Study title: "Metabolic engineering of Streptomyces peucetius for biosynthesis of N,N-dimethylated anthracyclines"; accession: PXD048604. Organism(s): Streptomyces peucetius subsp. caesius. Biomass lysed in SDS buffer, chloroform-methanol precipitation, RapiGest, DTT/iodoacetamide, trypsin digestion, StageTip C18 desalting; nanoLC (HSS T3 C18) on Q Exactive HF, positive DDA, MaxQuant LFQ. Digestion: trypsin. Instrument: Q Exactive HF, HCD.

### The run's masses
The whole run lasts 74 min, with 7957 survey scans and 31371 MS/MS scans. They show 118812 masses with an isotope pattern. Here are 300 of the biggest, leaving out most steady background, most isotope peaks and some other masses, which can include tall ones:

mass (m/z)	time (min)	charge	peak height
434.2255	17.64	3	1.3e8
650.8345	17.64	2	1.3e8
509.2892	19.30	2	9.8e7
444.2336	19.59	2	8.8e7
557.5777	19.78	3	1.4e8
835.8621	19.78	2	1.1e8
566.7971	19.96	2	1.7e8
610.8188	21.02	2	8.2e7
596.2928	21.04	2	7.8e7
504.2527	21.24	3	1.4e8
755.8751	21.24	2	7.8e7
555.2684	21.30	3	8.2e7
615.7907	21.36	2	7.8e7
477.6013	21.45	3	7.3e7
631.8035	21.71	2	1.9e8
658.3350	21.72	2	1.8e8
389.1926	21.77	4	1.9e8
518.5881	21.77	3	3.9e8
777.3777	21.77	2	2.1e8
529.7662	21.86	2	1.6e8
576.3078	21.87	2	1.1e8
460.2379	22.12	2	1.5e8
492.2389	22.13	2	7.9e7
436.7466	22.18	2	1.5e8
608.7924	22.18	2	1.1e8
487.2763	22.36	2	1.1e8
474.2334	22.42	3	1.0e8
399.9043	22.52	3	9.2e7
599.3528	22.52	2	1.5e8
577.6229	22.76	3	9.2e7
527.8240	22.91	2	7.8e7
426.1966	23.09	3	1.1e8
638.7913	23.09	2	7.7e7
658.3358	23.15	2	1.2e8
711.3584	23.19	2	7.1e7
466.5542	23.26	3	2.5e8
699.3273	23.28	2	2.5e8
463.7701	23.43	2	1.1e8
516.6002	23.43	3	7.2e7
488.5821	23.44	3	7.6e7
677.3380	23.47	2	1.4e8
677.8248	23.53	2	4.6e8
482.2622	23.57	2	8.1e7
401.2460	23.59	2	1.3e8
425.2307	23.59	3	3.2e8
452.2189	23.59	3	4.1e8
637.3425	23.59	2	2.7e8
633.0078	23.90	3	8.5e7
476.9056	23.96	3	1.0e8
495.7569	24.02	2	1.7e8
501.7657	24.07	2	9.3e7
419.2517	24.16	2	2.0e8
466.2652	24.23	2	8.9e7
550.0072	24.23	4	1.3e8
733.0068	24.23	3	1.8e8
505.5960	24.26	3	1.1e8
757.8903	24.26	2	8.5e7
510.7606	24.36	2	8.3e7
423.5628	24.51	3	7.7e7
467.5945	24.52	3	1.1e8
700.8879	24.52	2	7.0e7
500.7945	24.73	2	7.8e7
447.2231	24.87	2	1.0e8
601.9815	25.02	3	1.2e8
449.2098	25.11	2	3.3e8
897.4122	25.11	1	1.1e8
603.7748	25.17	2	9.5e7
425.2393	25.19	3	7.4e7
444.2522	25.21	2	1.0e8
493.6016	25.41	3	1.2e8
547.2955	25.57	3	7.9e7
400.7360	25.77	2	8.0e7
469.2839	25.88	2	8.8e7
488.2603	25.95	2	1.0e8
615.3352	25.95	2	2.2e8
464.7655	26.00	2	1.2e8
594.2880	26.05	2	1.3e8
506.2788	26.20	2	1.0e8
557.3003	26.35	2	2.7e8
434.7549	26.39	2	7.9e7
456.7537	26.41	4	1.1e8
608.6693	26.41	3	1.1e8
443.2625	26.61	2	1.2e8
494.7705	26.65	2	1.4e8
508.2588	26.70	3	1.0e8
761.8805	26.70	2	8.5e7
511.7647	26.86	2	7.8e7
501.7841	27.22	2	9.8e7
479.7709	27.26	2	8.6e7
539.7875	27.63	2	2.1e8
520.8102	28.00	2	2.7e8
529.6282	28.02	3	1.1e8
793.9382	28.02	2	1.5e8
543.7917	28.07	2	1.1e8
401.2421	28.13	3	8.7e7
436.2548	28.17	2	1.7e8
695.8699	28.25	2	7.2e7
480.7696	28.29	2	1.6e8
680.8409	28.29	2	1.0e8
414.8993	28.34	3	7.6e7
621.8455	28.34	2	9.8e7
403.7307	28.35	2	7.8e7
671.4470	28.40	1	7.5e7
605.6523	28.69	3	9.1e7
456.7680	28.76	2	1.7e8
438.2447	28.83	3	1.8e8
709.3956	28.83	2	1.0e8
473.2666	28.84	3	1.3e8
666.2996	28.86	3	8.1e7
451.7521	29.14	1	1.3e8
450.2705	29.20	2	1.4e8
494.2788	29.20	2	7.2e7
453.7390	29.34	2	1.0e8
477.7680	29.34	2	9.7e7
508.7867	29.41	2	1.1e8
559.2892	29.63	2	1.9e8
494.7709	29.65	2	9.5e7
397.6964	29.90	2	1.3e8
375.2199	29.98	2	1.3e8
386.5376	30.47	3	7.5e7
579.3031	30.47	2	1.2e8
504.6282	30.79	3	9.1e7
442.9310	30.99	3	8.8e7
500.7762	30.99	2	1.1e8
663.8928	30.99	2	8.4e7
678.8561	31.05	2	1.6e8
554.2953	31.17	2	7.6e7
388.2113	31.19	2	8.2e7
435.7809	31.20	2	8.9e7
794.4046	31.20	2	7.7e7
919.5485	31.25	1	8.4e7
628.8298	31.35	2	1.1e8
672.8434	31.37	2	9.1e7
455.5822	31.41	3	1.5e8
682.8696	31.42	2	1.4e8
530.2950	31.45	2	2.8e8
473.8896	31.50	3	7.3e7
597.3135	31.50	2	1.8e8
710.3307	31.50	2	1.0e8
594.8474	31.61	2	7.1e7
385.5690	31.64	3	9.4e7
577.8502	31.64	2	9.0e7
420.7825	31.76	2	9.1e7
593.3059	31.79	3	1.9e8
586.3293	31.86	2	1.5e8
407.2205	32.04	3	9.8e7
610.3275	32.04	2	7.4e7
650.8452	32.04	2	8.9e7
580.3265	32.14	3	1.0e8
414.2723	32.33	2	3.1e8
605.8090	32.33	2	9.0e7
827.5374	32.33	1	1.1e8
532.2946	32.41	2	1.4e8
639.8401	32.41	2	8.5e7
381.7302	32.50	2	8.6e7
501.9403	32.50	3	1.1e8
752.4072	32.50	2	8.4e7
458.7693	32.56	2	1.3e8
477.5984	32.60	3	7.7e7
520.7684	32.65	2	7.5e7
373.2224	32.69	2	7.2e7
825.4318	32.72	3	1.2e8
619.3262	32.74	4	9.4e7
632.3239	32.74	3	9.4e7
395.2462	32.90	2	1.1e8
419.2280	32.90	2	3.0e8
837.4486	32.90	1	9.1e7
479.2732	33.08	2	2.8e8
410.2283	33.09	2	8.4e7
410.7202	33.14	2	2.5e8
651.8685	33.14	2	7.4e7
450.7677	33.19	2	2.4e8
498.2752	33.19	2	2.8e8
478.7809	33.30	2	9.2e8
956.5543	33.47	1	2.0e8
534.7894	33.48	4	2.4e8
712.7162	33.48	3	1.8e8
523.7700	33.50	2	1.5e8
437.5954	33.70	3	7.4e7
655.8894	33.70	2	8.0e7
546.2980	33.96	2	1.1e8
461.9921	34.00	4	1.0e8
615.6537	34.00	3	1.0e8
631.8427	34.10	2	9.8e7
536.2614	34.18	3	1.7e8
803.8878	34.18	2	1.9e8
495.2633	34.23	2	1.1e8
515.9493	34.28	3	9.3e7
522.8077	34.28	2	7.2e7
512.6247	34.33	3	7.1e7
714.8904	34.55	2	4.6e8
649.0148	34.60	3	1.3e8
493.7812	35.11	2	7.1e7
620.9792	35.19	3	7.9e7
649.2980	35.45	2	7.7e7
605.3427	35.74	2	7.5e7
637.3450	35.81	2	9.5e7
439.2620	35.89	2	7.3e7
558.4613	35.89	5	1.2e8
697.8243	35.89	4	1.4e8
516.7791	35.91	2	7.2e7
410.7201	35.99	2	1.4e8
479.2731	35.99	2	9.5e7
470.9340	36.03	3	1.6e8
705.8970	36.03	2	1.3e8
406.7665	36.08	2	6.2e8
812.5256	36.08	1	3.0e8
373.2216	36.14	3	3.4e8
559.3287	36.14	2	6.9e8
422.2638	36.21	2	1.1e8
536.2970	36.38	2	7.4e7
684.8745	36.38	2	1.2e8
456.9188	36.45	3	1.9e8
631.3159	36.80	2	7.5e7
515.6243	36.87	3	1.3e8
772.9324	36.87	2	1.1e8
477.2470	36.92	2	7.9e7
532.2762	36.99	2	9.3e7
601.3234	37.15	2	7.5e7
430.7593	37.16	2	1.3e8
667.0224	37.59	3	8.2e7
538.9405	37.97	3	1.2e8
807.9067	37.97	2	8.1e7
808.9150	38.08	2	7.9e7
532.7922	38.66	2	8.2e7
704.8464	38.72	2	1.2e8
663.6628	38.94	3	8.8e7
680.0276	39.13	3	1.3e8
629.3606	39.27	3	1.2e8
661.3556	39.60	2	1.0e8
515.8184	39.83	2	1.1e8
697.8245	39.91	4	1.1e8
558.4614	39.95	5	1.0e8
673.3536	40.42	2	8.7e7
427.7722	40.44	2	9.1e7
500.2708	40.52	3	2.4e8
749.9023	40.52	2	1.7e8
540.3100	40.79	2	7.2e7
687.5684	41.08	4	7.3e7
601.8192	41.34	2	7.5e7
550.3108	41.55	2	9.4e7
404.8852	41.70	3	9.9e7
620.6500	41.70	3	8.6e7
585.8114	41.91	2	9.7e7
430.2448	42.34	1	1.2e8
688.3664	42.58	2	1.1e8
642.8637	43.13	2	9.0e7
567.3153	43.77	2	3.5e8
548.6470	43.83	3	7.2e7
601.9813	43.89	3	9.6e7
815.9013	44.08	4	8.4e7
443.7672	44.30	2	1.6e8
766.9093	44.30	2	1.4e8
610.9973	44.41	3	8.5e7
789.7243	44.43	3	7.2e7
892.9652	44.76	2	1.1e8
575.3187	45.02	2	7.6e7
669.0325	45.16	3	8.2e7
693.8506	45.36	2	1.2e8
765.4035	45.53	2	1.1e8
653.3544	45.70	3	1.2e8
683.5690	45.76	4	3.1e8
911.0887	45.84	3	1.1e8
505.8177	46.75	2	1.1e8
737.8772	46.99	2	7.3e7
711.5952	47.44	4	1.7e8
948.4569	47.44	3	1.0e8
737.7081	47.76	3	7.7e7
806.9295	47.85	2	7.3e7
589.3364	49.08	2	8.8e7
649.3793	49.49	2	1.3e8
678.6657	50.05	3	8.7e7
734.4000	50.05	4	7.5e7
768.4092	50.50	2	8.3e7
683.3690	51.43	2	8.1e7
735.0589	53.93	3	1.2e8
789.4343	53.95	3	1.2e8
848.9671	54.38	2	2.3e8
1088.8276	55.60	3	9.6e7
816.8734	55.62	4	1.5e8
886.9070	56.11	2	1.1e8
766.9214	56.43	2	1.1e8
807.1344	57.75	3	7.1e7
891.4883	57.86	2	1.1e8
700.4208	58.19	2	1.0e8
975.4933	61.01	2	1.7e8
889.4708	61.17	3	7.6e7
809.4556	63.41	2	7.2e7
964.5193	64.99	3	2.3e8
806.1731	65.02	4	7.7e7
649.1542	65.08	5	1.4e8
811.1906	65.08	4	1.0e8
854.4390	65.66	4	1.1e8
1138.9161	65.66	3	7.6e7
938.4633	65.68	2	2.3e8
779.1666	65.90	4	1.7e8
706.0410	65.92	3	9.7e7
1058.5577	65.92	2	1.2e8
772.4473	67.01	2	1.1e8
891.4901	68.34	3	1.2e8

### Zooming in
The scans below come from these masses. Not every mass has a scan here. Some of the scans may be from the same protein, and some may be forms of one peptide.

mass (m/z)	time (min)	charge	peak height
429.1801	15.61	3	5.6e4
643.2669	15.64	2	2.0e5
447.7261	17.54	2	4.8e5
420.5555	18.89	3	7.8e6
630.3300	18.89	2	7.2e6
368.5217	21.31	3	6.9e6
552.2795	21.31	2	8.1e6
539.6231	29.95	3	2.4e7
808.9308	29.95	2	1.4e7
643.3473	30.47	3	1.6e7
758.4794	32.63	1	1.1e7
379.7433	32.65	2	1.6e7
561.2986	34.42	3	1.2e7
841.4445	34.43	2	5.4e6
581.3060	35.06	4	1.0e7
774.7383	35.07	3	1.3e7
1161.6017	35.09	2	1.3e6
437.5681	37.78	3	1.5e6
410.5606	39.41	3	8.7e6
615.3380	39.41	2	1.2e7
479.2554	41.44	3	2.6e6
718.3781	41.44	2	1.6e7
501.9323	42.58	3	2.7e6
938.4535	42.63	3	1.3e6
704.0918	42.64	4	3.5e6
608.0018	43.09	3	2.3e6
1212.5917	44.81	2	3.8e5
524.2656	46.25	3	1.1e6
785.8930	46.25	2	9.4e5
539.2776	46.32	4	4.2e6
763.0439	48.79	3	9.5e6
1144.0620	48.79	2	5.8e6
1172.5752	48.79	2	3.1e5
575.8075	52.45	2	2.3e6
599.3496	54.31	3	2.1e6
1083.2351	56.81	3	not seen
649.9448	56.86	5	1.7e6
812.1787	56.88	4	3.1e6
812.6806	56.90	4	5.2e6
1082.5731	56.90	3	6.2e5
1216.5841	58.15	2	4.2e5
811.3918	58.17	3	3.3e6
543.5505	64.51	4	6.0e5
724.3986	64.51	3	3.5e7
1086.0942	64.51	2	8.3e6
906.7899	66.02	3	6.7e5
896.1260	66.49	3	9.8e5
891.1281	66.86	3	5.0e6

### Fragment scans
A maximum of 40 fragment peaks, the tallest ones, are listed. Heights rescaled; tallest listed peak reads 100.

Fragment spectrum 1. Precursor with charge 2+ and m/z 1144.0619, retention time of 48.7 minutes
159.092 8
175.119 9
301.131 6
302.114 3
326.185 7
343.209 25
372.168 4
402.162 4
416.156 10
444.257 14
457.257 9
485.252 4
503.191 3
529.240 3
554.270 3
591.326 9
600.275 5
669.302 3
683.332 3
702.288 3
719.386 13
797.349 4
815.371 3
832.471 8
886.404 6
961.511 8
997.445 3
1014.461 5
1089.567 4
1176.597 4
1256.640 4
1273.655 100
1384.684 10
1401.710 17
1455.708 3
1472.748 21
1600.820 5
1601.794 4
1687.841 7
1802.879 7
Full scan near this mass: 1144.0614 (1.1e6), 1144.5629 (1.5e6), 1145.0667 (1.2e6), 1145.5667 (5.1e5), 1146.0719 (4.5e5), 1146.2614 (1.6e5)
Peak annotations: 175.119 y1, 343.209 y3, 444.257 y4, 591.326 y5, 719.386 y6, 832.471 y7, 961.511 y8, 1089.567 y9, 1176.597 y10, 1273.655 y11, 1401.710 y12, 1472.748 y13, 1600.820 y14, 1687.841 y15, 1802.879 y16, 485.252 b5, 600.275 b6, 815.371 b8, 886.404 b9, 1014.461 b10, 326.185 y3-NH3, 1256.640 y11-NH3, 1384.684 y12-NH3, 1455.708 y13-NH3, 669.302 b7-H2O, 797.349 b8-H2O, 997.445 b10-NH3, 457.257 a5, 301.131 internal GGW, 302.114 internal WD, 402.162 internal DSQA, 416.156 internal GGWD, 683.332 internal PSQEIQ, 159.092 W immonium
Best match: ALGGWDSQAQPSQEIQFTPAR
Certainty: 99%
Next best: none found
From: Aconitate hydratase (acnA, A0ABY6IE04)

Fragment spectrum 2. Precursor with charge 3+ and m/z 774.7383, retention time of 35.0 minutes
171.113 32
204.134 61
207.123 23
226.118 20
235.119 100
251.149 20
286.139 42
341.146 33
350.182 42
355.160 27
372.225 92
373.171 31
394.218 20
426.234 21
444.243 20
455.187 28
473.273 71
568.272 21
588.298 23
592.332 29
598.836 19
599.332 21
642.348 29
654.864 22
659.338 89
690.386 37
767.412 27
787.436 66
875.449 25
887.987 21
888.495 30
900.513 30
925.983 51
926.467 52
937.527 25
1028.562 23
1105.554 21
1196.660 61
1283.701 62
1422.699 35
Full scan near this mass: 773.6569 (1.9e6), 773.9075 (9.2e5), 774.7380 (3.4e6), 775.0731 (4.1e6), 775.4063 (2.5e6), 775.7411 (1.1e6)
Peak annotations: 204.134 y2, 372.225 y4, 473.273 y5, 588.298 y6, 659.338 y7, 787.436 y8, 394.218 y8^2+, 900.513 y9, 1028.562 y11, 1196.660 y13, 598.836 y13^2+, 1283.701 y14, 642.348 y14^2+, 767.412 y16^2+, 875.449 y18^2+, 925.983 y19^2+, 171.113 b2, 286.139 b3, 373.171 b4, 1422.699 b15, 690.386 y15-NH3^2+, 355.160 b4-H2O, 226.118 internal PAG, 251.149 internal HI, 455.187 internal TTDH, 599.332 y13^2+ iso1
Best match: LGDSVTTDHISPAGAIKADTPAGK
Certainty: 99%
Next best: none found
From: Aconitate hydratase (acnA, A0ABY6IE04)

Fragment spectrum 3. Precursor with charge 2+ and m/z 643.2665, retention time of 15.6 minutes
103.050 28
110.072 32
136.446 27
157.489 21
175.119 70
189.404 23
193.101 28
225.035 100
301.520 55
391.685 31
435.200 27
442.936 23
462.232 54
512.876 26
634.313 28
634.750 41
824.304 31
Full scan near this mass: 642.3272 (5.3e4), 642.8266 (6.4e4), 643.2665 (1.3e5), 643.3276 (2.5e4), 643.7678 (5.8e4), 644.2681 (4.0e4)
Peak annotations: 175.119 y1, 462.232 y4, 435.200 b3, 824.304 b6, 634.750 prec-NH3^2+
Best match: RYDC[Carbamidomethyl]NDATDR
Certainty: 90%
Next best: none found
From: L-threonylcarbamoyladenylate synthase (OGH68_25020, A0ABY6IBM8)

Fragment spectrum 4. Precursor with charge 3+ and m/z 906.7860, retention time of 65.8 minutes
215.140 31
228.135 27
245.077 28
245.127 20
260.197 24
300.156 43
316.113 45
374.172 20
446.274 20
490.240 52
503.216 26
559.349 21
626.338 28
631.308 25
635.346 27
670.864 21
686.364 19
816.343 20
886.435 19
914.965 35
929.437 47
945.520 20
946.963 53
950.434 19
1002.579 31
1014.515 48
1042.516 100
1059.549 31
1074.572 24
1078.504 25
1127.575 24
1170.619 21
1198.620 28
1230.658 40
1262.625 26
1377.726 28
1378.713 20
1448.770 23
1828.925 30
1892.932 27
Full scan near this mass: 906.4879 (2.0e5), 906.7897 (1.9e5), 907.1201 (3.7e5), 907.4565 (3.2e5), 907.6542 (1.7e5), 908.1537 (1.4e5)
Peak annotations: 490.240 y3, 950.434 y7, 1078.504 y8, 1262.625 y10, 1892.932 y15, 946.963 y15^2+, 300.156 b3, 686.364 y5-CH4SO, 1198.620 y10-CH4SO, 1828.925 y15-CH4SO, 914.965 y15-CH4SO^2+, 228.135 internal GGL, 316.113 internal ADE, 374.172 internal PFE, 503.216 internal PFEE, 631.308 internal PFEEK
Best match: LADEAGGLVPFEEKALQEALM[Oxidation]PW[Dioxidation]R
Certainty: 40%
Next best: none found

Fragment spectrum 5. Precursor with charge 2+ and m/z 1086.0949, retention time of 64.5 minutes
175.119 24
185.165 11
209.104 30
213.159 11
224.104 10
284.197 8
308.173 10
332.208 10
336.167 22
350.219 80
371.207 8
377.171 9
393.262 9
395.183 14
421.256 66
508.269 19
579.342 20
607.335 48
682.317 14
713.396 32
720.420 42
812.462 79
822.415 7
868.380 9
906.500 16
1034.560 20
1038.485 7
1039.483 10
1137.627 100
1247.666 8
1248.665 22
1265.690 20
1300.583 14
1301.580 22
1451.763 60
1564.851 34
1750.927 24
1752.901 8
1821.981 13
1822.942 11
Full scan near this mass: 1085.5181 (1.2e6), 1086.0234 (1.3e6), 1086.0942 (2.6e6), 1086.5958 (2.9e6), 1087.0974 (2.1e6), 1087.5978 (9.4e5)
Peak annotations: 175.119 y1, 713.396 y6, 812.462 y7, 1137.627 y10, 1265.690 y11, 1451.763 y12, 1564.851 y13, 1750.927 y14, 1821.981 y15, 213.159 b2, 350.219 b3, 421.256 b4, 607.335 b5, 720.420 b6, 906.500 b7, 1034.560 b8, 1247.666 y11-H2O, 1248.665 y11-NH3, 332.208 b3-H2O, 185.165 a2, 393.262 a4, 579.342 a5, 209.104 internal HA, 308.173 internal VHA, 371.207 internal AWL, 395.183 internal HAW, 508.269 internal HAWL
Best match: IVHAWLWQPLDVPVVQDR
Certainty: 99%
Next best: none found
Likely interfering peptide: IVAADAETVFDAVADYENTR [z=2] - 284.197 b3, 682.317 y5, 868.380 y7, 1038.485 y9, 1300.583 y11

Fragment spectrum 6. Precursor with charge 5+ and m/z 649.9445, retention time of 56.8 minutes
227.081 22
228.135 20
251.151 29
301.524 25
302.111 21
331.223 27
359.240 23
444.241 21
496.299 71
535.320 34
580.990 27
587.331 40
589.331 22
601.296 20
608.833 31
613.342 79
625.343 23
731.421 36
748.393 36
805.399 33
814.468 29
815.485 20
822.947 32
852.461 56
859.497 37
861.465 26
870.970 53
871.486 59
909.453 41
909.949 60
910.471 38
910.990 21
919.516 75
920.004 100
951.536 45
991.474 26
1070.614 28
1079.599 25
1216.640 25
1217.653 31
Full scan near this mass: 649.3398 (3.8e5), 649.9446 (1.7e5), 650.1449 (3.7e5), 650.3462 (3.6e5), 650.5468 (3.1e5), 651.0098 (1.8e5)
Peak annotations: 359.240 y3, 496.299 y4, 625.343 y5, 852.461 y7, 951.536 y8, 1079.599 y9, 608.833 y10^2+, 870.970 y16^2+, 580.990 y16^3+, 919.516 y17^2+, 613.342 y17^3+, 909.453 b17^2+, 910.990 y17-NH3^2+, 228.135 internal QV, 251.151 internal HL, 909.949 b17^2+ iso1
Best match: WGQTAFDEFKVVPPGTGIVHQVNIEHLAR
Certainty: 90%
Next best: none found
From: Aconitate hydratase (acnA, A0ABY6IE04)

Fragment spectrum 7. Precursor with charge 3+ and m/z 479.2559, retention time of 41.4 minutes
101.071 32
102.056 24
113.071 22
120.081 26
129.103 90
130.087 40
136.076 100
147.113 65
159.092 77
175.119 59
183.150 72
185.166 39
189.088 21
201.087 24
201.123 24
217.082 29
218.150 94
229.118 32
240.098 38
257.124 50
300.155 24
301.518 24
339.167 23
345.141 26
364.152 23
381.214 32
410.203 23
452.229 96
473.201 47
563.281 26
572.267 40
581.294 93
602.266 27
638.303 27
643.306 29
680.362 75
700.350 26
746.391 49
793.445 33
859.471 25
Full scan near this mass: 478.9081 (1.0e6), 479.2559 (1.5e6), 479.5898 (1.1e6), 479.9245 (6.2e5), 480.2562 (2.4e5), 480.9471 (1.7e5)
Peak annotations: 147.113 y1, 218.150 y2, 381.214 y3, 581.294 y5, 680.362 y6, 793.445 y7, 217.082 b2, 345.141 b3, 473.201 b4, 572.267 b5, 643.306 b6, 129.103 y1-H2O, 130.087 y1-NH3, 201.123 y2-NH3, 563.281 y5-H2O, 189.088 a2, 201.087 internal EA, 229.118 internal VE, 257.124 internal QQ, 300.155 internal VEA, 364.152 internal EAY, 101.071 Q immonium, 102.056 E immonium, 136.076 Y immonium
Best match: SEQQVALVEAYAK
Certainty: 99%
Next best: none found
From: Aconitate hydratase (acnA, A0ABY6IE04)

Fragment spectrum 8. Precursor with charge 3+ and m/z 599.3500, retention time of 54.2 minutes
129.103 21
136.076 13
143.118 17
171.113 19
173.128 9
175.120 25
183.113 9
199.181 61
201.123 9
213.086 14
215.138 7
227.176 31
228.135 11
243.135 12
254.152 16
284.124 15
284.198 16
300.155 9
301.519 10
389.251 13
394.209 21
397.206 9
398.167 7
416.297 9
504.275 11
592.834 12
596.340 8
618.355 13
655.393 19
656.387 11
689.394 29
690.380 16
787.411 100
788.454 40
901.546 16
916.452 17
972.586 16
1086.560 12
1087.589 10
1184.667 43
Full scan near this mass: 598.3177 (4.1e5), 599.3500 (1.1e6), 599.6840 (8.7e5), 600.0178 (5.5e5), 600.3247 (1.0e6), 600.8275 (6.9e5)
Peak annotations: 175.120 y1, 416.297 y3, 618.355 y5, 689.394 y6, 788.454 y7, 901.546 y8, 972.586 y9, 1087.589 y10, 1184.667 y11, 592.834 y11^2+, 227.176 b2, 199.181 a2, 143.118 internal VA-CO, 171.113 internal VA, 173.128 internal SL-CO, 183.113 internal SL-H2O, 201.123 internal SL, 213.086 internal PD, 228.135 internal LN, 284.124 internal PDA, 284.198 internal AIV, 300.155 internal DAI, 397.206 internal PDAI, 398.167 internal NPDA
Best match: LLASLNPDAIVASDLKR
Certainty: 99%
Next best: none found
From: Histidine phosphatase family protein (OGH68_11690, A0ABY6IL96)

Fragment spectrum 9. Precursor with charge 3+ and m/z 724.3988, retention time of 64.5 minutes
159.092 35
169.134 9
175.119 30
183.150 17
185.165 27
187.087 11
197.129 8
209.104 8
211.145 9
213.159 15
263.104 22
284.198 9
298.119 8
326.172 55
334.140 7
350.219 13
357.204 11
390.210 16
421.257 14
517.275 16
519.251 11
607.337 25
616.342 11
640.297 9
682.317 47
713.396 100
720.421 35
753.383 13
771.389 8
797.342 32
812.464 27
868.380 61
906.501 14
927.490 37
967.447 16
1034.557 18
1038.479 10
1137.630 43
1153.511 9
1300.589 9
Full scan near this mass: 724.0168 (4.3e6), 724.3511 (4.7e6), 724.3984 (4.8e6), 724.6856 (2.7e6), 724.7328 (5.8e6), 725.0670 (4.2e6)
Same neutral mass as scan 5, in a different charge state and at about the same time. Recurring here: scan 5's b5, b6, b7, b8, y1, y6, y7 and y10.
Peak annotations: 175.119 y1, 517.275 y4, 616.342 y5, 713.396 y6, 357.204 y6^2+, 812.464 y7, 927.490 y8, 1137.630 y10, 213.159 b2, 350.219 b3, 421.257 b4, 607.337 b5, 720.421 b6, 906.501 b7, 1034.557 b8, 185.165 a2, 169.134 internal VP-CO, 183.150 internal PL-CO, 197.129 internal VP, 209.104 internal HA, 211.145 internal PL, 326.172 internal PLD, 159.092 W immonium
Best match: IVHAWLWQPLDVPVVQDR
Certainty: 99%
Next best: none found

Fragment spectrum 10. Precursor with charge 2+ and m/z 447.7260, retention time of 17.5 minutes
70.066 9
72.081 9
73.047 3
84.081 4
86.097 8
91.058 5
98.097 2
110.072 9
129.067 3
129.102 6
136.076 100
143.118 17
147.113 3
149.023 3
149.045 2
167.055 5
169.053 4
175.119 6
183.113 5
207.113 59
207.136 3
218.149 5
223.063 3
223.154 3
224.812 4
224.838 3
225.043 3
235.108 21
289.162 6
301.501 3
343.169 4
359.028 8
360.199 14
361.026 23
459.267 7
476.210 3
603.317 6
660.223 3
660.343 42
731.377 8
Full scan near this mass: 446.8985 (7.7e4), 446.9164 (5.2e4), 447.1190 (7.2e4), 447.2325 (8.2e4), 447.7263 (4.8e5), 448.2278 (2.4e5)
Peak annotations: 175.119 y1, 289.162 y3, 360.199 y4, 459.267 y5, 603.317 y7, 660.343 y8, 731.377 y9, 235.108 b2, 343.169 y4-NH3, 207.113 a2, 129.067 internal AG, 72.081 V immonium, 136.076 Y immonium
Best match: YAGGSVAGGR
Certainty: 99%
Next best: none found
From: non-specific serine/threonine protein kinase (OGH68_18945, A0ABY6IBL8)

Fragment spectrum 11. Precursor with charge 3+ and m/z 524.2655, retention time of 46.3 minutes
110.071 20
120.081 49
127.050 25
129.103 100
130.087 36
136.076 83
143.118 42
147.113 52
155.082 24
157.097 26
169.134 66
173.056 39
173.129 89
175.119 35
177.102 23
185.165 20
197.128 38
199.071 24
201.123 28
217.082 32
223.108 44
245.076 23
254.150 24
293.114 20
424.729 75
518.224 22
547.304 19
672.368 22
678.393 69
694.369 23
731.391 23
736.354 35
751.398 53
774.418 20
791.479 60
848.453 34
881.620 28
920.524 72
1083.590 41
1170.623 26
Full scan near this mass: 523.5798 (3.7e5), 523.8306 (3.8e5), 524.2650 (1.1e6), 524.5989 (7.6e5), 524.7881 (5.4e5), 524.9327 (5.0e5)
Peak annotations: 147.113 y1, 678.393 y5, 791.479 y6, 920.524 y7, 1083.590 y8, 1170.623 y9, 736.354 y12^2+, 157.097 b2, 130.087 y1-NH3, 129.103 a2, 173.056 internal GD, 199.071 internal ES-H2O, 217.082 internal ES, 245.076 internal DE, 293.114 internal YE, 120.081 F immonium, 136.076 Y immonium
Best match: VGDESYEIFRLDK
Certainty: 99%
Next best: none found
From: Aconitate hydratase (acnA, A0ABY6IE04)

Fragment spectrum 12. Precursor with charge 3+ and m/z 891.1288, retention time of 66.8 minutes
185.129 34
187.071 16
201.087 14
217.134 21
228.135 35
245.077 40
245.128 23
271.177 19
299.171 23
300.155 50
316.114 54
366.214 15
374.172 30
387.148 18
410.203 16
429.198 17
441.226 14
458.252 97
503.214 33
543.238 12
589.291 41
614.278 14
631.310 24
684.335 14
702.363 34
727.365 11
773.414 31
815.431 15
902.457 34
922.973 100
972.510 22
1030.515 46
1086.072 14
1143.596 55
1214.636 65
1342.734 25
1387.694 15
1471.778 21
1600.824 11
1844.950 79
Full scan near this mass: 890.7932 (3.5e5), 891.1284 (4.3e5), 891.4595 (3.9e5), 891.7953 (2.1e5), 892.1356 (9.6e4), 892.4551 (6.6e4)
Peak annotations: 458.252 y3, 589.291 y4, 773.414 y6, 902.457 y7, 1030.515 y8, 1143.596 y9, 1214.636 y10, 1342.734 y11, 1471.778 y12, 1600.824 y13, 1844.950 y15, 922.973 y15^2+, 972.510 y16^2+, 1086.072 y19^2+, 185.129 b2, 300.155 b3, 429.198 b4, 614.278 b7, 727.365 b8, 441.226 y3-NH3, 187.071 internal AD, 201.087 internal EA, 217.134 internal PF-CO, 228.135 internal GGL, 245.077 internal DE, 245.128 internal PF, 299.171 internal AGGL, 316.114 internal ADE, 374.172 internal PFE, 503.214 internal PFEE, 631.310 internal PFEEK
Best match: LADEAGGLVPFEEKALQEALMPWR as its M+1 isotope
Certainty: 99%
Next best: none found

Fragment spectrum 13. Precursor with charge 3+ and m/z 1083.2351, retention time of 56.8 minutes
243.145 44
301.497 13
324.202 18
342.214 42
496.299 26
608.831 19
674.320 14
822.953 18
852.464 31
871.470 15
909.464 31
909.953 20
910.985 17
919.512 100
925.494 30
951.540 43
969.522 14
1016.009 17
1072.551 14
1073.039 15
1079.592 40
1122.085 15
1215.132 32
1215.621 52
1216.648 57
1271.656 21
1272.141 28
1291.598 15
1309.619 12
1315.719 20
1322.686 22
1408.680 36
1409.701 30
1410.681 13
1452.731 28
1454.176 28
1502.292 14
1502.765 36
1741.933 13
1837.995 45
Peak annotations: 496.299 y4, 852.464 y7, 951.540 y8, 1079.592 y9, 1216.648 y10, 608.831 y10^2+, 1315.719 y11, 1837.995 y17, 919.512 y17^2+, 1309.619 b11, 1408.680 b12, 342.214 y3-NH3, 910.985 y17-NH3^2+, 1291.598 b11-H2O
Best match: WGQTAFDEFKVVPPGTGIVHQVNIEHLAR as its M+2 isotope
Certainty: 90%
Next best: none found
From: Aconitate hydratase (acnA, A0ABY6IE04)

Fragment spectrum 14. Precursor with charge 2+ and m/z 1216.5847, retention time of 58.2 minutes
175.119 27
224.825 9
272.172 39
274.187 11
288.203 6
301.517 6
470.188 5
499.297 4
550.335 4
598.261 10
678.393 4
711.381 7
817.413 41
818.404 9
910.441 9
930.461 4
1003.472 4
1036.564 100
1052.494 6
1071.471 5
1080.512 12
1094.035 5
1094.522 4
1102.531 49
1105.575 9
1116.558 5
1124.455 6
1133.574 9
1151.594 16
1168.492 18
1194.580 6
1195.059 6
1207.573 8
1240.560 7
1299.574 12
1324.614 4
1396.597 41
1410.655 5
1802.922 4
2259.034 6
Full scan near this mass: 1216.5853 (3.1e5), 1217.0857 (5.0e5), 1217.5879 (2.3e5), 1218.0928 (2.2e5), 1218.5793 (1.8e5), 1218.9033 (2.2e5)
Peak annotations: 175.119 y1, 288.203 y2, 550.335 y4, 678.393 y5, 1036.564 y9, 1151.594 y10, 817.413 y13^2+, 910.441 y15^2+, 1003.472 y17^2+, 1102.531 y19^2+, 1396.597 b12, 1207.573 prec-H2O^2+, 470.188 internal PGEAD, 598.261 internal DYYR
Best match: IDTPGEADYYRN[Deamidated]GGIMQYVLR
Certainty: 99%
Next best: none found
From: Aconitate hydratase (acnA, A0ABY6IE04)

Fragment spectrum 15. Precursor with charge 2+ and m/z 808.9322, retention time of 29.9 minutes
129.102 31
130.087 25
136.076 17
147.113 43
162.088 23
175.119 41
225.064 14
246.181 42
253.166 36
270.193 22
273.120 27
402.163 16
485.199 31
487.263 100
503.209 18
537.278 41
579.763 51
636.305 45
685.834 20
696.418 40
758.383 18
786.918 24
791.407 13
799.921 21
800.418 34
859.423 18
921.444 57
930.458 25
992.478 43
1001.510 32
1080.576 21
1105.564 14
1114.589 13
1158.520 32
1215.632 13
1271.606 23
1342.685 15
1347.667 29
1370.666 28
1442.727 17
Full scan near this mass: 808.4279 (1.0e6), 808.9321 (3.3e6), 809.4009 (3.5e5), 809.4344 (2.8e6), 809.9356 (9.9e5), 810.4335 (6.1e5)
Peak annotations: 175.119 y1, 537.278 y5, 921.444 y9, 992.478 y10, 1105.564 y11, 1347.667 y13, 270.193 b2, 696.418 b6, 1080.576 b10, 1442.727 b14, 253.166 b2-NH3, 799.921 prec-H2O^2+, 800.418 prec-NH3^2+
Best match: LRNQIAPGTEGGFTR
Certainty: 90%
Next best: none found
From: Aconitate hydratase (acnA, A0ABY6IE04)

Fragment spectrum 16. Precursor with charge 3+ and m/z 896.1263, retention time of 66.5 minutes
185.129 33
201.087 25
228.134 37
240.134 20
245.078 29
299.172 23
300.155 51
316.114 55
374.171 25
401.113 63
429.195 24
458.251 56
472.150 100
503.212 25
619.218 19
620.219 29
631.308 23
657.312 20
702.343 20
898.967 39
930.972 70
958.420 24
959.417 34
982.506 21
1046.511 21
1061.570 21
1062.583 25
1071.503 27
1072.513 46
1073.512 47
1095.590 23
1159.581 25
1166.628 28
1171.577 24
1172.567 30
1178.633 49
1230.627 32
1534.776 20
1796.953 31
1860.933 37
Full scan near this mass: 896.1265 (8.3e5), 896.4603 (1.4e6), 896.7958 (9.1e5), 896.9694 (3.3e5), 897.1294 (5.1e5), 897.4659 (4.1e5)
Peak annotations: 458.251 y3, 1046.511 y8, 1159.581 y9, 1230.627 y10, 1860.933 y15, 930.972 y15^2+, 185.129 b2, 300.155 b3, 429.195 b4, 982.506 y8-CH4SO, 1095.590 y9-CH4SO, 1166.628 y10-CH4SO, 898.967 y15-CH4SO^2+, 228.134 internal GGL, 299.172 internal AGGL, 316.114 internal ADE, 374.171 internal PFE, 503.212 internal PFEE, 631.308 internal PFEEK, 702.343 internal PFEEKA
Best match: LADEAGGLVPFEEKALQEALM[Oxidation]PWR
Certainty: 90%
Next best: none found

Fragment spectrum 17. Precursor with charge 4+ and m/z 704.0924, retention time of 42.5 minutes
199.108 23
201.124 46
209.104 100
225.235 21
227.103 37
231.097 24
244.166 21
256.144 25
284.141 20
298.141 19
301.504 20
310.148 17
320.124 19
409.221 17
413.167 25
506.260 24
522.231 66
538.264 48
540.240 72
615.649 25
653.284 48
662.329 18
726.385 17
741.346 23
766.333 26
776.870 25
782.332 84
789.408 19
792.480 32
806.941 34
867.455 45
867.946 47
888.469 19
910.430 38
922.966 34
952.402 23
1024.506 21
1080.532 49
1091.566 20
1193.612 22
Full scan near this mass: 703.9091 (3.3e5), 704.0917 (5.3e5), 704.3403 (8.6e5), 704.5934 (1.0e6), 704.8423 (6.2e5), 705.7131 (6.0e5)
Peak annotations: 409.221 y3, 538.264 y4, 653.284 y5, 782.332 y6, 910.430 y7, 1080.532 y9, 1193.612 y10, 867.455 y14^2+, 1024.506 y17^2+, 209.104 b2, 310.148 b3, 540.240 b5, 766.333 b7, 952.402 b9, 922.966 y15-NH3^2+, 522.231 b5-H2O, 199.108 internal TP, 227.103 internal PE, 231.097 internal TE, 256.144 internal PW-CO, 284.141 internal PW, 298.141 internal PEA, 413.167 internal PEAD
Best match: HATETPEADQPWKELGLKEDEYAR
Certainty: 99%
Next best: none found

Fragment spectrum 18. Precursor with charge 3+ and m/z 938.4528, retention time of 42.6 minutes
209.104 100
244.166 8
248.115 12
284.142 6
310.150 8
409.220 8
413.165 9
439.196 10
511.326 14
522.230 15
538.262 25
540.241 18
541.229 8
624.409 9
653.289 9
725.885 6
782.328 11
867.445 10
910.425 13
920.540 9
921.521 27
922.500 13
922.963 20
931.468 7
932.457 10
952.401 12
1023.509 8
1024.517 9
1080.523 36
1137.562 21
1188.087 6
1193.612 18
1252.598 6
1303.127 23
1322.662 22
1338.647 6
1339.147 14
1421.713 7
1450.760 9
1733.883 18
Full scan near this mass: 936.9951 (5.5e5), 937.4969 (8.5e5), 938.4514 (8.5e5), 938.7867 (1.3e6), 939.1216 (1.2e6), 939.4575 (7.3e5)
Same neutral mass as scan 17, at another charge and at about the same time. The peaks in common include that scan's y4, y5, y6, y7, y9, y10, y14^2+ and y17^2+.
Peak annotations: 409.220 y3, 538.262 y4, 653.289 y5, 782.328 y6, 910.425 y7, 1023.509 y8, 1080.523 y9, 1193.612 y10, 1322.662 y11, 1450.760 y12, 725.885 y12^2+, 1733.883 y14, 867.445 y14^2+, 931.468 y15^2+, 1024.517 y17^2+, 1137.562 y19^2+, 1188.087 y20^2+, 1252.598 y21^2+, 1303.127 y22^2+, 1338.647 y23^2+, 209.104 b2, 310.150 b3, 439.196 b4, 540.241 b5, 952.401 b9, 922.963 y15-NH3^2+, 522.230 b5-H2O, 932.457 prec-H2O^3+, 413.165 internal PEAD, 541.229 internal PEADQ, 1339.147 y23^2+ iso1
Best match: HATETPEADQPWKELGLKEDEYAR
Certainty: 99%
Next best: none found

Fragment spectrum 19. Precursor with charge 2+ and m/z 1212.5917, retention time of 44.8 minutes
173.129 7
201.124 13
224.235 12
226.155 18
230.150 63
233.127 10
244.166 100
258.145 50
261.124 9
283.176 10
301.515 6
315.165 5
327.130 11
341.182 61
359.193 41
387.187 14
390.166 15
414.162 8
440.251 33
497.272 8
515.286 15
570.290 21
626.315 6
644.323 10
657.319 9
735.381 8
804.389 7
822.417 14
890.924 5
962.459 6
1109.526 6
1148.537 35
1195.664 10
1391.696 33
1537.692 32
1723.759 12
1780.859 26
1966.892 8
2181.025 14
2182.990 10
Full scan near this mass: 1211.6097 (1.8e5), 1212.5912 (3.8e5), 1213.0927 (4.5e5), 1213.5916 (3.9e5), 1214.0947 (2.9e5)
Peak annotations: no ion series assigned
Best match: not identified

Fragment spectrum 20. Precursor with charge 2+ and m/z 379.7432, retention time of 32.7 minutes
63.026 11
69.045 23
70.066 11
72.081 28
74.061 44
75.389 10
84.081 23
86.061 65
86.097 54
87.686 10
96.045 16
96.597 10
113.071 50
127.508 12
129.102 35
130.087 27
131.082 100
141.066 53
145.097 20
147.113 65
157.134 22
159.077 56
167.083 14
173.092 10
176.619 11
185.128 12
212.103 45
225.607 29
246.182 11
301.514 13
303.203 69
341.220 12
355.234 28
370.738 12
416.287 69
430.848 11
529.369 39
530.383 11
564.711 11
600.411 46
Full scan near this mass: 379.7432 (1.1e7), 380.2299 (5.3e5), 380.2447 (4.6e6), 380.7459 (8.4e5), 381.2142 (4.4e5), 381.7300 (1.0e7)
Peak annotations: 147.113 y1, 246.182 y2, 303.203 y3, 416.287 y4, 529.369 y5, 600.411 y6, 159.077 b2, 129.102 y1-H2O, 130.087 y1-NH3, 141.066 b2-H2O, 212.103 b3-H2O, 131.082 a2, 370.738 prec-H2O^2+, 145.097 internal TA-CO, 157.134 internal AL-CO, 173.092 internal TA, 185.128 internal AL, 355.234 internal ALLG, 72.081 V immonium, 74.061 T immonium, 84.081 K-NH3 immonium, 86.097 L/I immonium
Best match: GTALLGVK
Certainty: 99%
Next best: none found
From: Aconitate hydratase (acnA, A0ABY6IE04)

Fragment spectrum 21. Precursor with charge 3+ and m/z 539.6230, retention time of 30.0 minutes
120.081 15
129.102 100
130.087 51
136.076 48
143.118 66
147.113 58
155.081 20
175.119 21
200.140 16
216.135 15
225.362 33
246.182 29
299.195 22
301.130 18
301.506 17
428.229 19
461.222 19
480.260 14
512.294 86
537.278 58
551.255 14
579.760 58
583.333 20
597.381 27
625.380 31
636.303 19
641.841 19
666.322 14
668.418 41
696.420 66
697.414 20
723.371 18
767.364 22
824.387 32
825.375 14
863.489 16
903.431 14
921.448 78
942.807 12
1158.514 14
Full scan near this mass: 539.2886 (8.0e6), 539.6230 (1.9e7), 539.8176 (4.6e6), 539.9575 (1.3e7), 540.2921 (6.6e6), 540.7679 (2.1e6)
The same neutral mass as scan 15, at another charge and at about the same time. Shared peaks include scan 15's b6, y1, y5 and y9.
Peak annotations: 175.119 y1, 480.260 y4, 537.278 y5, 666.322 y6, 767.364 y7, 824.387 y8, 921.448 y9, 461.222 y9^2+, 512.294 b4, 625.380 b5, 696.420 b6, 903.431 y9-H2O, 597.381 a5, 668.418 a6, 120.081 F immonium
Best match: LRNQIAPGTEGGFTR
Certainty: 99%
Next best: none found
From: Aconitate hydratase (acnA, A0ABY6IE04)

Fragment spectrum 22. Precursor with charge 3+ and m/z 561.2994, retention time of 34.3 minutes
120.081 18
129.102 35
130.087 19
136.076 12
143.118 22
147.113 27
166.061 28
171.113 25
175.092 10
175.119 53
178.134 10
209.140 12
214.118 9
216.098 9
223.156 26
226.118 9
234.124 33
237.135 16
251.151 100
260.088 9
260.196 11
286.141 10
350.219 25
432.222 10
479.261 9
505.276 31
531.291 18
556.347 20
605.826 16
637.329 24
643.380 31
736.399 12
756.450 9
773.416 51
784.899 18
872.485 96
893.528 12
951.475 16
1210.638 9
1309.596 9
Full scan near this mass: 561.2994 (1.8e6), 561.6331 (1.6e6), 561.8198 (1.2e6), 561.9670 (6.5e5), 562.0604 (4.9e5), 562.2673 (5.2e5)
Compared with scan 2, this peptide measures about 640.32 Da lighter. The peaks in common include that scan's b2 and b3. Shifted by that mass, divided by the ion's charge: that scan's y9 to 260.196 (y2 here), y13 to 556.347 (y6 here), y14 to 643.380 (y7 here), y19^2+ to 605.826 (y12^2+ here).
Peak annotations: 147.113 y1, 260.196 y2, 556.347 y6, 643.380 y7, 756.450 y8, 893.528 y9, 1210.638 y12, 605.826 y12^2+, 784.899 y16^2+, 171.113 b2, 286.141 b3, 129.102 y1-H2O, 130.087 y1-NH3, 143.118 a2, 226.118 internal PAG, 260.088 internal GDS
Best match: LGDSVTTDHISPAGAIK
Certainty: 99%
Next best: none found
From: Aconitate hydratase (acnA, A0ABY6IE04)

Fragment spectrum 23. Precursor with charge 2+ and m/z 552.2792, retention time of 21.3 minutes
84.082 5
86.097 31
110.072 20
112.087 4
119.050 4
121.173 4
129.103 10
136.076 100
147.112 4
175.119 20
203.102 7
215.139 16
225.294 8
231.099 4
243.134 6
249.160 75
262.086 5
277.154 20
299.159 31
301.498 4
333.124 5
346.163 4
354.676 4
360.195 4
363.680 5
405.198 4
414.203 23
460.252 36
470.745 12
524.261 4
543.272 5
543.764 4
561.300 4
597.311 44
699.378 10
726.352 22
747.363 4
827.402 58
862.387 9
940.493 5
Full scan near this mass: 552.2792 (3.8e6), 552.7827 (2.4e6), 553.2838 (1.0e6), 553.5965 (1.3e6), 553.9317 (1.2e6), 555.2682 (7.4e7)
Peak annotations: 175.119 y1, 460.252 y4, 597.311 y5, 299.159 y5^2+, 726.352 y6, 363.680 y6^2+, 827.402 y7, 414.203 y7^2+, 940.493 y8, 470.745 y8^2+, 277.154 b2, 354.676 y6-H2O^2+, 405.198 y7-H2O^2+, 360.195 b3-H2O, 249.160 a2, 543.272 prec-H2O^2+, 543.764 prec-NH3^2+, 203.102 internal TE-CO, 215.139 internal LT, 231.099 internal TE, 86.097 L/I immonium, 110.072 H immonium, 112.087 R-NH3 immonium, 136.076 Y immonium
Best match: YLTEHGVER
Certainty: 99%
Next best: none found
From: Aconitate hydratase (acnA, A0ABY6IE04)

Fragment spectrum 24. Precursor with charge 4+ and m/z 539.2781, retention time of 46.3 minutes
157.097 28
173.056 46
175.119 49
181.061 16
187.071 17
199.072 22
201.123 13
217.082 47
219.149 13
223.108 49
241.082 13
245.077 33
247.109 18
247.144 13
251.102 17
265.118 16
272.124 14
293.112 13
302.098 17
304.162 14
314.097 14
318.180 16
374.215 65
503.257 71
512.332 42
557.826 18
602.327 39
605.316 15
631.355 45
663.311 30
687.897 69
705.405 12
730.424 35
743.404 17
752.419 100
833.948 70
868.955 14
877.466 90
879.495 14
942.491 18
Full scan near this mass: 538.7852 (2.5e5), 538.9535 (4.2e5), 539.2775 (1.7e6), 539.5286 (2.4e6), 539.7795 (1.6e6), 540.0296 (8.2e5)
Peak annotations: 175.119 y1, 374.215 y4, 503.257 y5, 602.327 y6, 730.424 y7, 557.826 y10^2+, 631.355 y11^2+, 687.897 y12^2+, 752.419 y13^2+, 833.948 y14^2+, 877.466 y15^2+, 157.097 b2, 272.124 b3, 868.955 y15-NH3^2+, 173.056 internal GD, 187.071 internal EG, 199.072 internal ES-H2O, 217.082 internal ES, 223.108 internal SY-CO, 245.077 internal DE, 251.102 internal SY, 265.118 internal YE-CO, 293.112 internal YE, 302.098 internal GDE
Best match: VGDESYEIFRLDKVEGAAR
Certainty: 99%
Next best: none found
From: Aconitate hydratase (acnA, A0ABY6IE04)

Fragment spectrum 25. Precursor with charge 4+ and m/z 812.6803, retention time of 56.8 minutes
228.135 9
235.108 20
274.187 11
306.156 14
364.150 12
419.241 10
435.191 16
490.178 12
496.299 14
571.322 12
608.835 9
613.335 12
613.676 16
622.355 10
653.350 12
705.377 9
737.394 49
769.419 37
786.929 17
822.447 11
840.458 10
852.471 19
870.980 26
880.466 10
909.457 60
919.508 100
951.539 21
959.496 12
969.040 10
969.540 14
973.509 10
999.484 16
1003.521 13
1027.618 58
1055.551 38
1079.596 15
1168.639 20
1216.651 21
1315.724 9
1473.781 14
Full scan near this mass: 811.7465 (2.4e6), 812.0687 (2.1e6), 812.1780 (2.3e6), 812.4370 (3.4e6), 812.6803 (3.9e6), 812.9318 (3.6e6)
Peak annotations: 496.299 y4, 852.471 y7, 951.539 y8, 1079.596 y9, 1216.651 y10, 608.835 y10^2+, 1315.724 y11, 822.447 y15^2+, 870.980 y16^2+, 919.508 y17^2+, 613.335 y17^3+, 969.040 y18^2+, 909.457 b17^2+, 228.135 internal QV, 435.191 internal TAFD, 969.540 y18^2+ iso1
Best match: WGQTAFDEFKVVPPGTGIVHQVNIEHLAR as its M+2 isotope
Certainty: 90%
Next best: none found
From: Aconitate hydratase (acnA, A0ABY6IE04)

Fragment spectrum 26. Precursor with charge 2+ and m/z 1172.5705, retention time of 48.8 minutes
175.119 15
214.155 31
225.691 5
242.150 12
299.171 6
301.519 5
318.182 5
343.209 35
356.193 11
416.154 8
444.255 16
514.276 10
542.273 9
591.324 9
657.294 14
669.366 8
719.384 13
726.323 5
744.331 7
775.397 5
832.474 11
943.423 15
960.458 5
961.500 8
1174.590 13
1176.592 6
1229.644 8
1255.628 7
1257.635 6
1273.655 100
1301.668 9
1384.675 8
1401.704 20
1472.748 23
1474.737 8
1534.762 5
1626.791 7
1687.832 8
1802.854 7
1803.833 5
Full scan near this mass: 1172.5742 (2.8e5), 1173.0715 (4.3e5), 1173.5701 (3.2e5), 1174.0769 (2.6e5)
Compared with scan 1, this peptide measures about 57.02 Da heavier. Recurring here: scan 1's y7, y8, y10, y11, y12, y13, y15 and y16. Moved by the same mass: scan 1's b5 to 542.273, b6 to 657.294, b9 to 943.423.
Peak annotations: 175.119 y1, 343.209 y3, 444.255 y4, 591.324 y5, 719.384 y6, 832.474 y7, 961.500 y8, 1176.592 y10, 1273.655 y11, 1401.704 y12, 1472.748 y13, 1687.832 y15, 1802.854 y16, 242.150 b2, 299.171 b3, 356.193 b4, 542.273 b5, 657.294 b6, 744.331 b7, 943.423 b9, 1255.628 y11-H2O, 1384.675 y12-NH3, 726.323 b7-H2O, 214.155 a2, 514.276 a5, 416.154 internal GGWD
Best match: [Carbamidomethyl]-ALGGWDSQAQPSQEIQFTPAR
Certainty: 70%
Next best: none found
From: Aconitate hydratase (acnA, A0ABY6IE04), if the peptide is right

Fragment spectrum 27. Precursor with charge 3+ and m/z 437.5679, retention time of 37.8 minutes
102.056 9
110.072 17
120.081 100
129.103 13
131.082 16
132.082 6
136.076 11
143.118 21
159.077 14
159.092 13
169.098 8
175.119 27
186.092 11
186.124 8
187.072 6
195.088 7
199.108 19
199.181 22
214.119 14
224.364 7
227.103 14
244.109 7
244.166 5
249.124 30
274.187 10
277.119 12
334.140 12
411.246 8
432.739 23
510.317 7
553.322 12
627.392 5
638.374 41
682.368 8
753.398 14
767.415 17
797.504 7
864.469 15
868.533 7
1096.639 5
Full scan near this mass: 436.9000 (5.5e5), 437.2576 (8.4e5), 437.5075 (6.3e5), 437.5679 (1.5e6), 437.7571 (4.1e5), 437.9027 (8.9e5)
Peak annotations: 175.119 y1, 274.187 y2, 411.246 y3, 510.317 y4, 638.374 y6, 767.415 y7, 864.469 y8, 432.739 y8^2+, 277.119 b2, 334.140 b3, 249.124 a2, 159.077 internal EG-CO, 187.072 internal EG, 199.108 internal PE-CO, 227.103 internal PE, 102.056 E immonium, 110.072 H immonium, 120.081 F immonium
Best match: FEGLPEGAVHVR
Certainty: 99%
Next best: none found

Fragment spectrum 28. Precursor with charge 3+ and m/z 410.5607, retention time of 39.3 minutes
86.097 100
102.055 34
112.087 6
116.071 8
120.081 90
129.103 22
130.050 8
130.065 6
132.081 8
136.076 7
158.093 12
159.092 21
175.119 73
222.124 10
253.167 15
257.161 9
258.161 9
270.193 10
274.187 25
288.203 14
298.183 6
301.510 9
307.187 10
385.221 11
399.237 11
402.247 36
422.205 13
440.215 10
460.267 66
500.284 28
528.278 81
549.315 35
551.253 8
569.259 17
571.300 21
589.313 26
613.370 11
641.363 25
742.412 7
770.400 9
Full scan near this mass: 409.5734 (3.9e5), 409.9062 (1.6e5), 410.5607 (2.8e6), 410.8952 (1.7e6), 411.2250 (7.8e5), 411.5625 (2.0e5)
Peak annotations: 175.119 y1, 274.187 y2, 460.267 y3, 589.313 y4, 270.193 b2, 399.237 b3, 528.278 b4, 641.363 b5, 770.400 b6, 158.093 y1-NH3, 257.161 y2-NH3, 222.124 y3-NH3^2+, 571.300 y4-H2O, 253.167 b2-NH3, 500.284 a4, 613.370 a5, 742.412 a6, 86.097 L/I immonium, 102.055 E immonium, 112.087 R-NH3 immonium, 159.092 W immonium
Best match: LREELEWVR
Certainty: 99%
Next best: none found

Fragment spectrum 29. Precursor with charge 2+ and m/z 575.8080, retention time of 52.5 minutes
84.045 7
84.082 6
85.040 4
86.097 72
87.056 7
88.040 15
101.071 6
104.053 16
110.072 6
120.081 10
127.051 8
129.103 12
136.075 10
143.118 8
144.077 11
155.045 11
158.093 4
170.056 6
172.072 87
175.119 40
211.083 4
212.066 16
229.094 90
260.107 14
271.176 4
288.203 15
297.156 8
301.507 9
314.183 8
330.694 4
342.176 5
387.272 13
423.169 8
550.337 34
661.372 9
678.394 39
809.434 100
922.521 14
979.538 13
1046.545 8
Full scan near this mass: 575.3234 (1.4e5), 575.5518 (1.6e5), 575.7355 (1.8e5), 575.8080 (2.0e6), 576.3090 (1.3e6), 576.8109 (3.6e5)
Compared with scan 14, this peptide measures about 1281.55 Da lighter. The peaks in common include scan 14's y1, y2, y4 and y5.
Peak annotations: 175.119 y1, 288.203 y2, 387.272 y3, 550.337 y4, 678.394 y5, 809.434 y6, 922.521 y7, 979.538 y8, 172.072 b2, 229.094 b3, 342.176 b4, 158.093 y1-NH3, 271.176 y2-NH3, 661.372 y5-NH3, 155.045 b2-NH3, 211.083 b3-H2O, 212.066 b3-NH3, 87.056 a1, 144.077 a2, 314.183 a4, 260.107 internal MQ, 423.169 internal MQY, 84.045 Q-NH3 immonium, 86.097 L/I immonium, 101.071 Q immonium, 104.053 M immonium, 136.075 Y immonium
Best match: NGGIMQYVLR
Certainty: 99%
Next best: none found
From: Aconitate hydratase (acnA, A0ABY6IE04)

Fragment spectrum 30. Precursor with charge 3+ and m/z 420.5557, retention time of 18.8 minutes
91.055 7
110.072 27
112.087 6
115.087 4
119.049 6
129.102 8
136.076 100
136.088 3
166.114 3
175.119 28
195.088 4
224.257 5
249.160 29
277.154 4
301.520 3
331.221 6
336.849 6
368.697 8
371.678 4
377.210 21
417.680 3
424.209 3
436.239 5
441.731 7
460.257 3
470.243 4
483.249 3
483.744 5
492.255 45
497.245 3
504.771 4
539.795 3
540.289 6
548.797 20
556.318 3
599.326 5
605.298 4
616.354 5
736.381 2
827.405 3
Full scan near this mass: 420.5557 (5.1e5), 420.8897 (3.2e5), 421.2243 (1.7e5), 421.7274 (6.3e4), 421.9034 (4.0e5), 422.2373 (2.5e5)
Compared with scan 23, this peptide measures about 156.10 Da heavier. Shared peaks include scan 23's b2 and y1. Shifted by that mass, divided by the ion's charge: that scan's y4 to 616.354 (y5 here), y5^2+ to 377.210 (y6^2+ here), y6^2+ to 441.731 (y7^2+ here), y7^2+ to 492.255 (y8^2+ here), y8^2+ to 548.797 (y9^2+ here).
Peak annotations: 175.119 y1, 331.221 y2, 166.114 y2^2+, 616.354 y5, 377.210 y6^2+, 441.731 y7^2+, 492.255 y8^2+, 548.797 y9^2+, 277.154 b2, 599.326 y5-NH3, 736.381 y6-NH3, 368.697 y6-NH3^2+, 483.249 y8-H2O^2+, 483.744 y8-NH3^2+, 539.795 y9-H2O^2+, 540.289 y9-NH3^2+, 249.160 a2, 195.088 internal HG, 110.072 H immonium, 112.087 R-NH3 immonium, 136.076 Y immonium
Best match: YLTEHGVERR
Certainty: 99%
Next best: none found
From: Aconitate hydratase (acnA, A0ABY6IE04)

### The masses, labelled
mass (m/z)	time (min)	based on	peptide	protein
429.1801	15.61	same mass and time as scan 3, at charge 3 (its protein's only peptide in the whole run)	RYDC[Carbamidomethyl]NDATDR	L-threonylcarbamoyladenylate synthase (A0ABY6IBM8) (rests on one peptide)
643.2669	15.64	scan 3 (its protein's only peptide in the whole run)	RYDC[Carbamidomethyl]NDATDR	L-threonylcarbamoyladenylate synthase (A0ABY6IBM8) (rests on one peptide)
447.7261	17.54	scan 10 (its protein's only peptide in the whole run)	YAGGSVAGGR	non-specific serine/threonine protein kinase (A0ABY6IBL8) (rests on one peptide)
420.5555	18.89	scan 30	YLTEHGVERR	acnA
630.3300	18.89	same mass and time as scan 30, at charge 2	YLTEHGVERR	acnA
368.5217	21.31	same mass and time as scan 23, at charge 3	YLTEHGVER	acnA
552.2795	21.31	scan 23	YLTEHGVER	acnA
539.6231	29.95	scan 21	LRNQIAPGTEGGFTR	acnA
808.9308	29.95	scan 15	LRNQIAPGTEGGFTR	acnA
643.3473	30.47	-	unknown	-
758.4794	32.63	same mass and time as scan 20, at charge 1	GTALLGVK	acnA
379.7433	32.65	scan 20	GTALLGVK	acnA
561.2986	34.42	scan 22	LGDSVTTDHISPAGAIK	acnA
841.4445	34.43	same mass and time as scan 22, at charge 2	LGDSVTTDHISPAGAIK	acnA
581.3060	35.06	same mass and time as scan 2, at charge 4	LGDSVTTDHISPAGAIKADTPAGK	acnA
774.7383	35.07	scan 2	LGDSVTTDHISPAGAIKADTPAGK	acnA
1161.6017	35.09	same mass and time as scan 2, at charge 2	LGDSVTTDHISPAGAIKADTPAGK	acnA
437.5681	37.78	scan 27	FEGLPEGAVHVR	-
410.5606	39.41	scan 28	LREELEWVR	-
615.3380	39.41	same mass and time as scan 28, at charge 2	LREELEWVR	-
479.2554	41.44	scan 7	SEQQVALVEAYAK	acnA
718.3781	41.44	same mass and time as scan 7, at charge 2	SEQQVALVEAYAK	acnA
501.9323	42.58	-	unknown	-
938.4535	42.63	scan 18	HATETPEADQPWKELGLKEDEYAR	-
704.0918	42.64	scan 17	HATETPEADQPWKELGLKEDEYAR	-
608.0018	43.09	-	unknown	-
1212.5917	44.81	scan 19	unknown	-
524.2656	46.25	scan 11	VGDESYEIFRLDK	acnA
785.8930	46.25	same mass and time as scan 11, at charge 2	VGDESYEIFRLDK	acnA
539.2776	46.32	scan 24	VGDESYEIFRLDKVEGAAR	acnA
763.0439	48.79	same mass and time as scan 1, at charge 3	ALGGWDSQAQPSQEIQFTPAR	acnA
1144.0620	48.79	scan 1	ALGGWDSQAQPSQEIQFTPAR	acnA
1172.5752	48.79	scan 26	[Carbamidomethyl]-ALGGWDSQAQPSQEIQFTPAR (uncertain)	acnA, if the peptide is right
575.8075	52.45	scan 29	NGGIMQYVLR	acnA
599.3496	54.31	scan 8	LLASLNPDAIVASDLKR	Histidine phosphatase family protein (A0ABY6IL96)
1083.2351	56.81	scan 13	WGQTAFDEFKVVPPGTGIVHQVNIEHLAR as its M+2 isotope	acnA
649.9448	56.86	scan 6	WGQTAFDEFKVVPPGTGIVHQVNIEHLAR	acnA
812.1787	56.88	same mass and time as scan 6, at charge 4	WGQTAFDEFKVVPPGTGIVHQVNIEHLAR	acnA
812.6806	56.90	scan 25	WGQTAFDEFKVVPPGTGIVHQVNIEHLAR as its M+2 isotope	acnA
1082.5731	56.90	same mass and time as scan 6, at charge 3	WGQTAFDEFKVVPPGTGIVHQVNIEHLAR	acnA
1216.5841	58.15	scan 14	IDTPGEADYYRN[Deamidated]GGIMQYVLR	acnA
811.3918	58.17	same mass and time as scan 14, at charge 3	IDTPGEADYYRN[Deamidated]GGIMQYVLR	acnA
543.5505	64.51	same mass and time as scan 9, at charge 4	IVHAWLWQPLDVPVVQDR	-
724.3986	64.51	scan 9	IVHAWLWQPLDVPVVQDR	-
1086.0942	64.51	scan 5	IVHAWLWQPLDVPVVQDR	-
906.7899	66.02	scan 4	LADEAGGLVPFEEKALQEALM[Oxidation]PW[Dioxidation]R (only a guess)	-
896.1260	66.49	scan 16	LADEAGGLVPFEEKALQEALM[Oxidation]PWR	-
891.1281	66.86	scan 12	LADEAGGLVPFEEKALQEALMPWR as its M+1 isotope	-

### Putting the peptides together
- Scans 1, 2, 6, 7, 11, 13, 14, 15, 20, 21, 22, 23, 24, 25, 29 and 30: 13 peptides of Aconitate hydratase (acnA, A0ABY6IE04). These scans cover residues 19-37, 65-85, 162-190, 329-341, 685-718, 743-757, 803-810 and 885-905 of its 910 residues. Scan 26 may belong here too.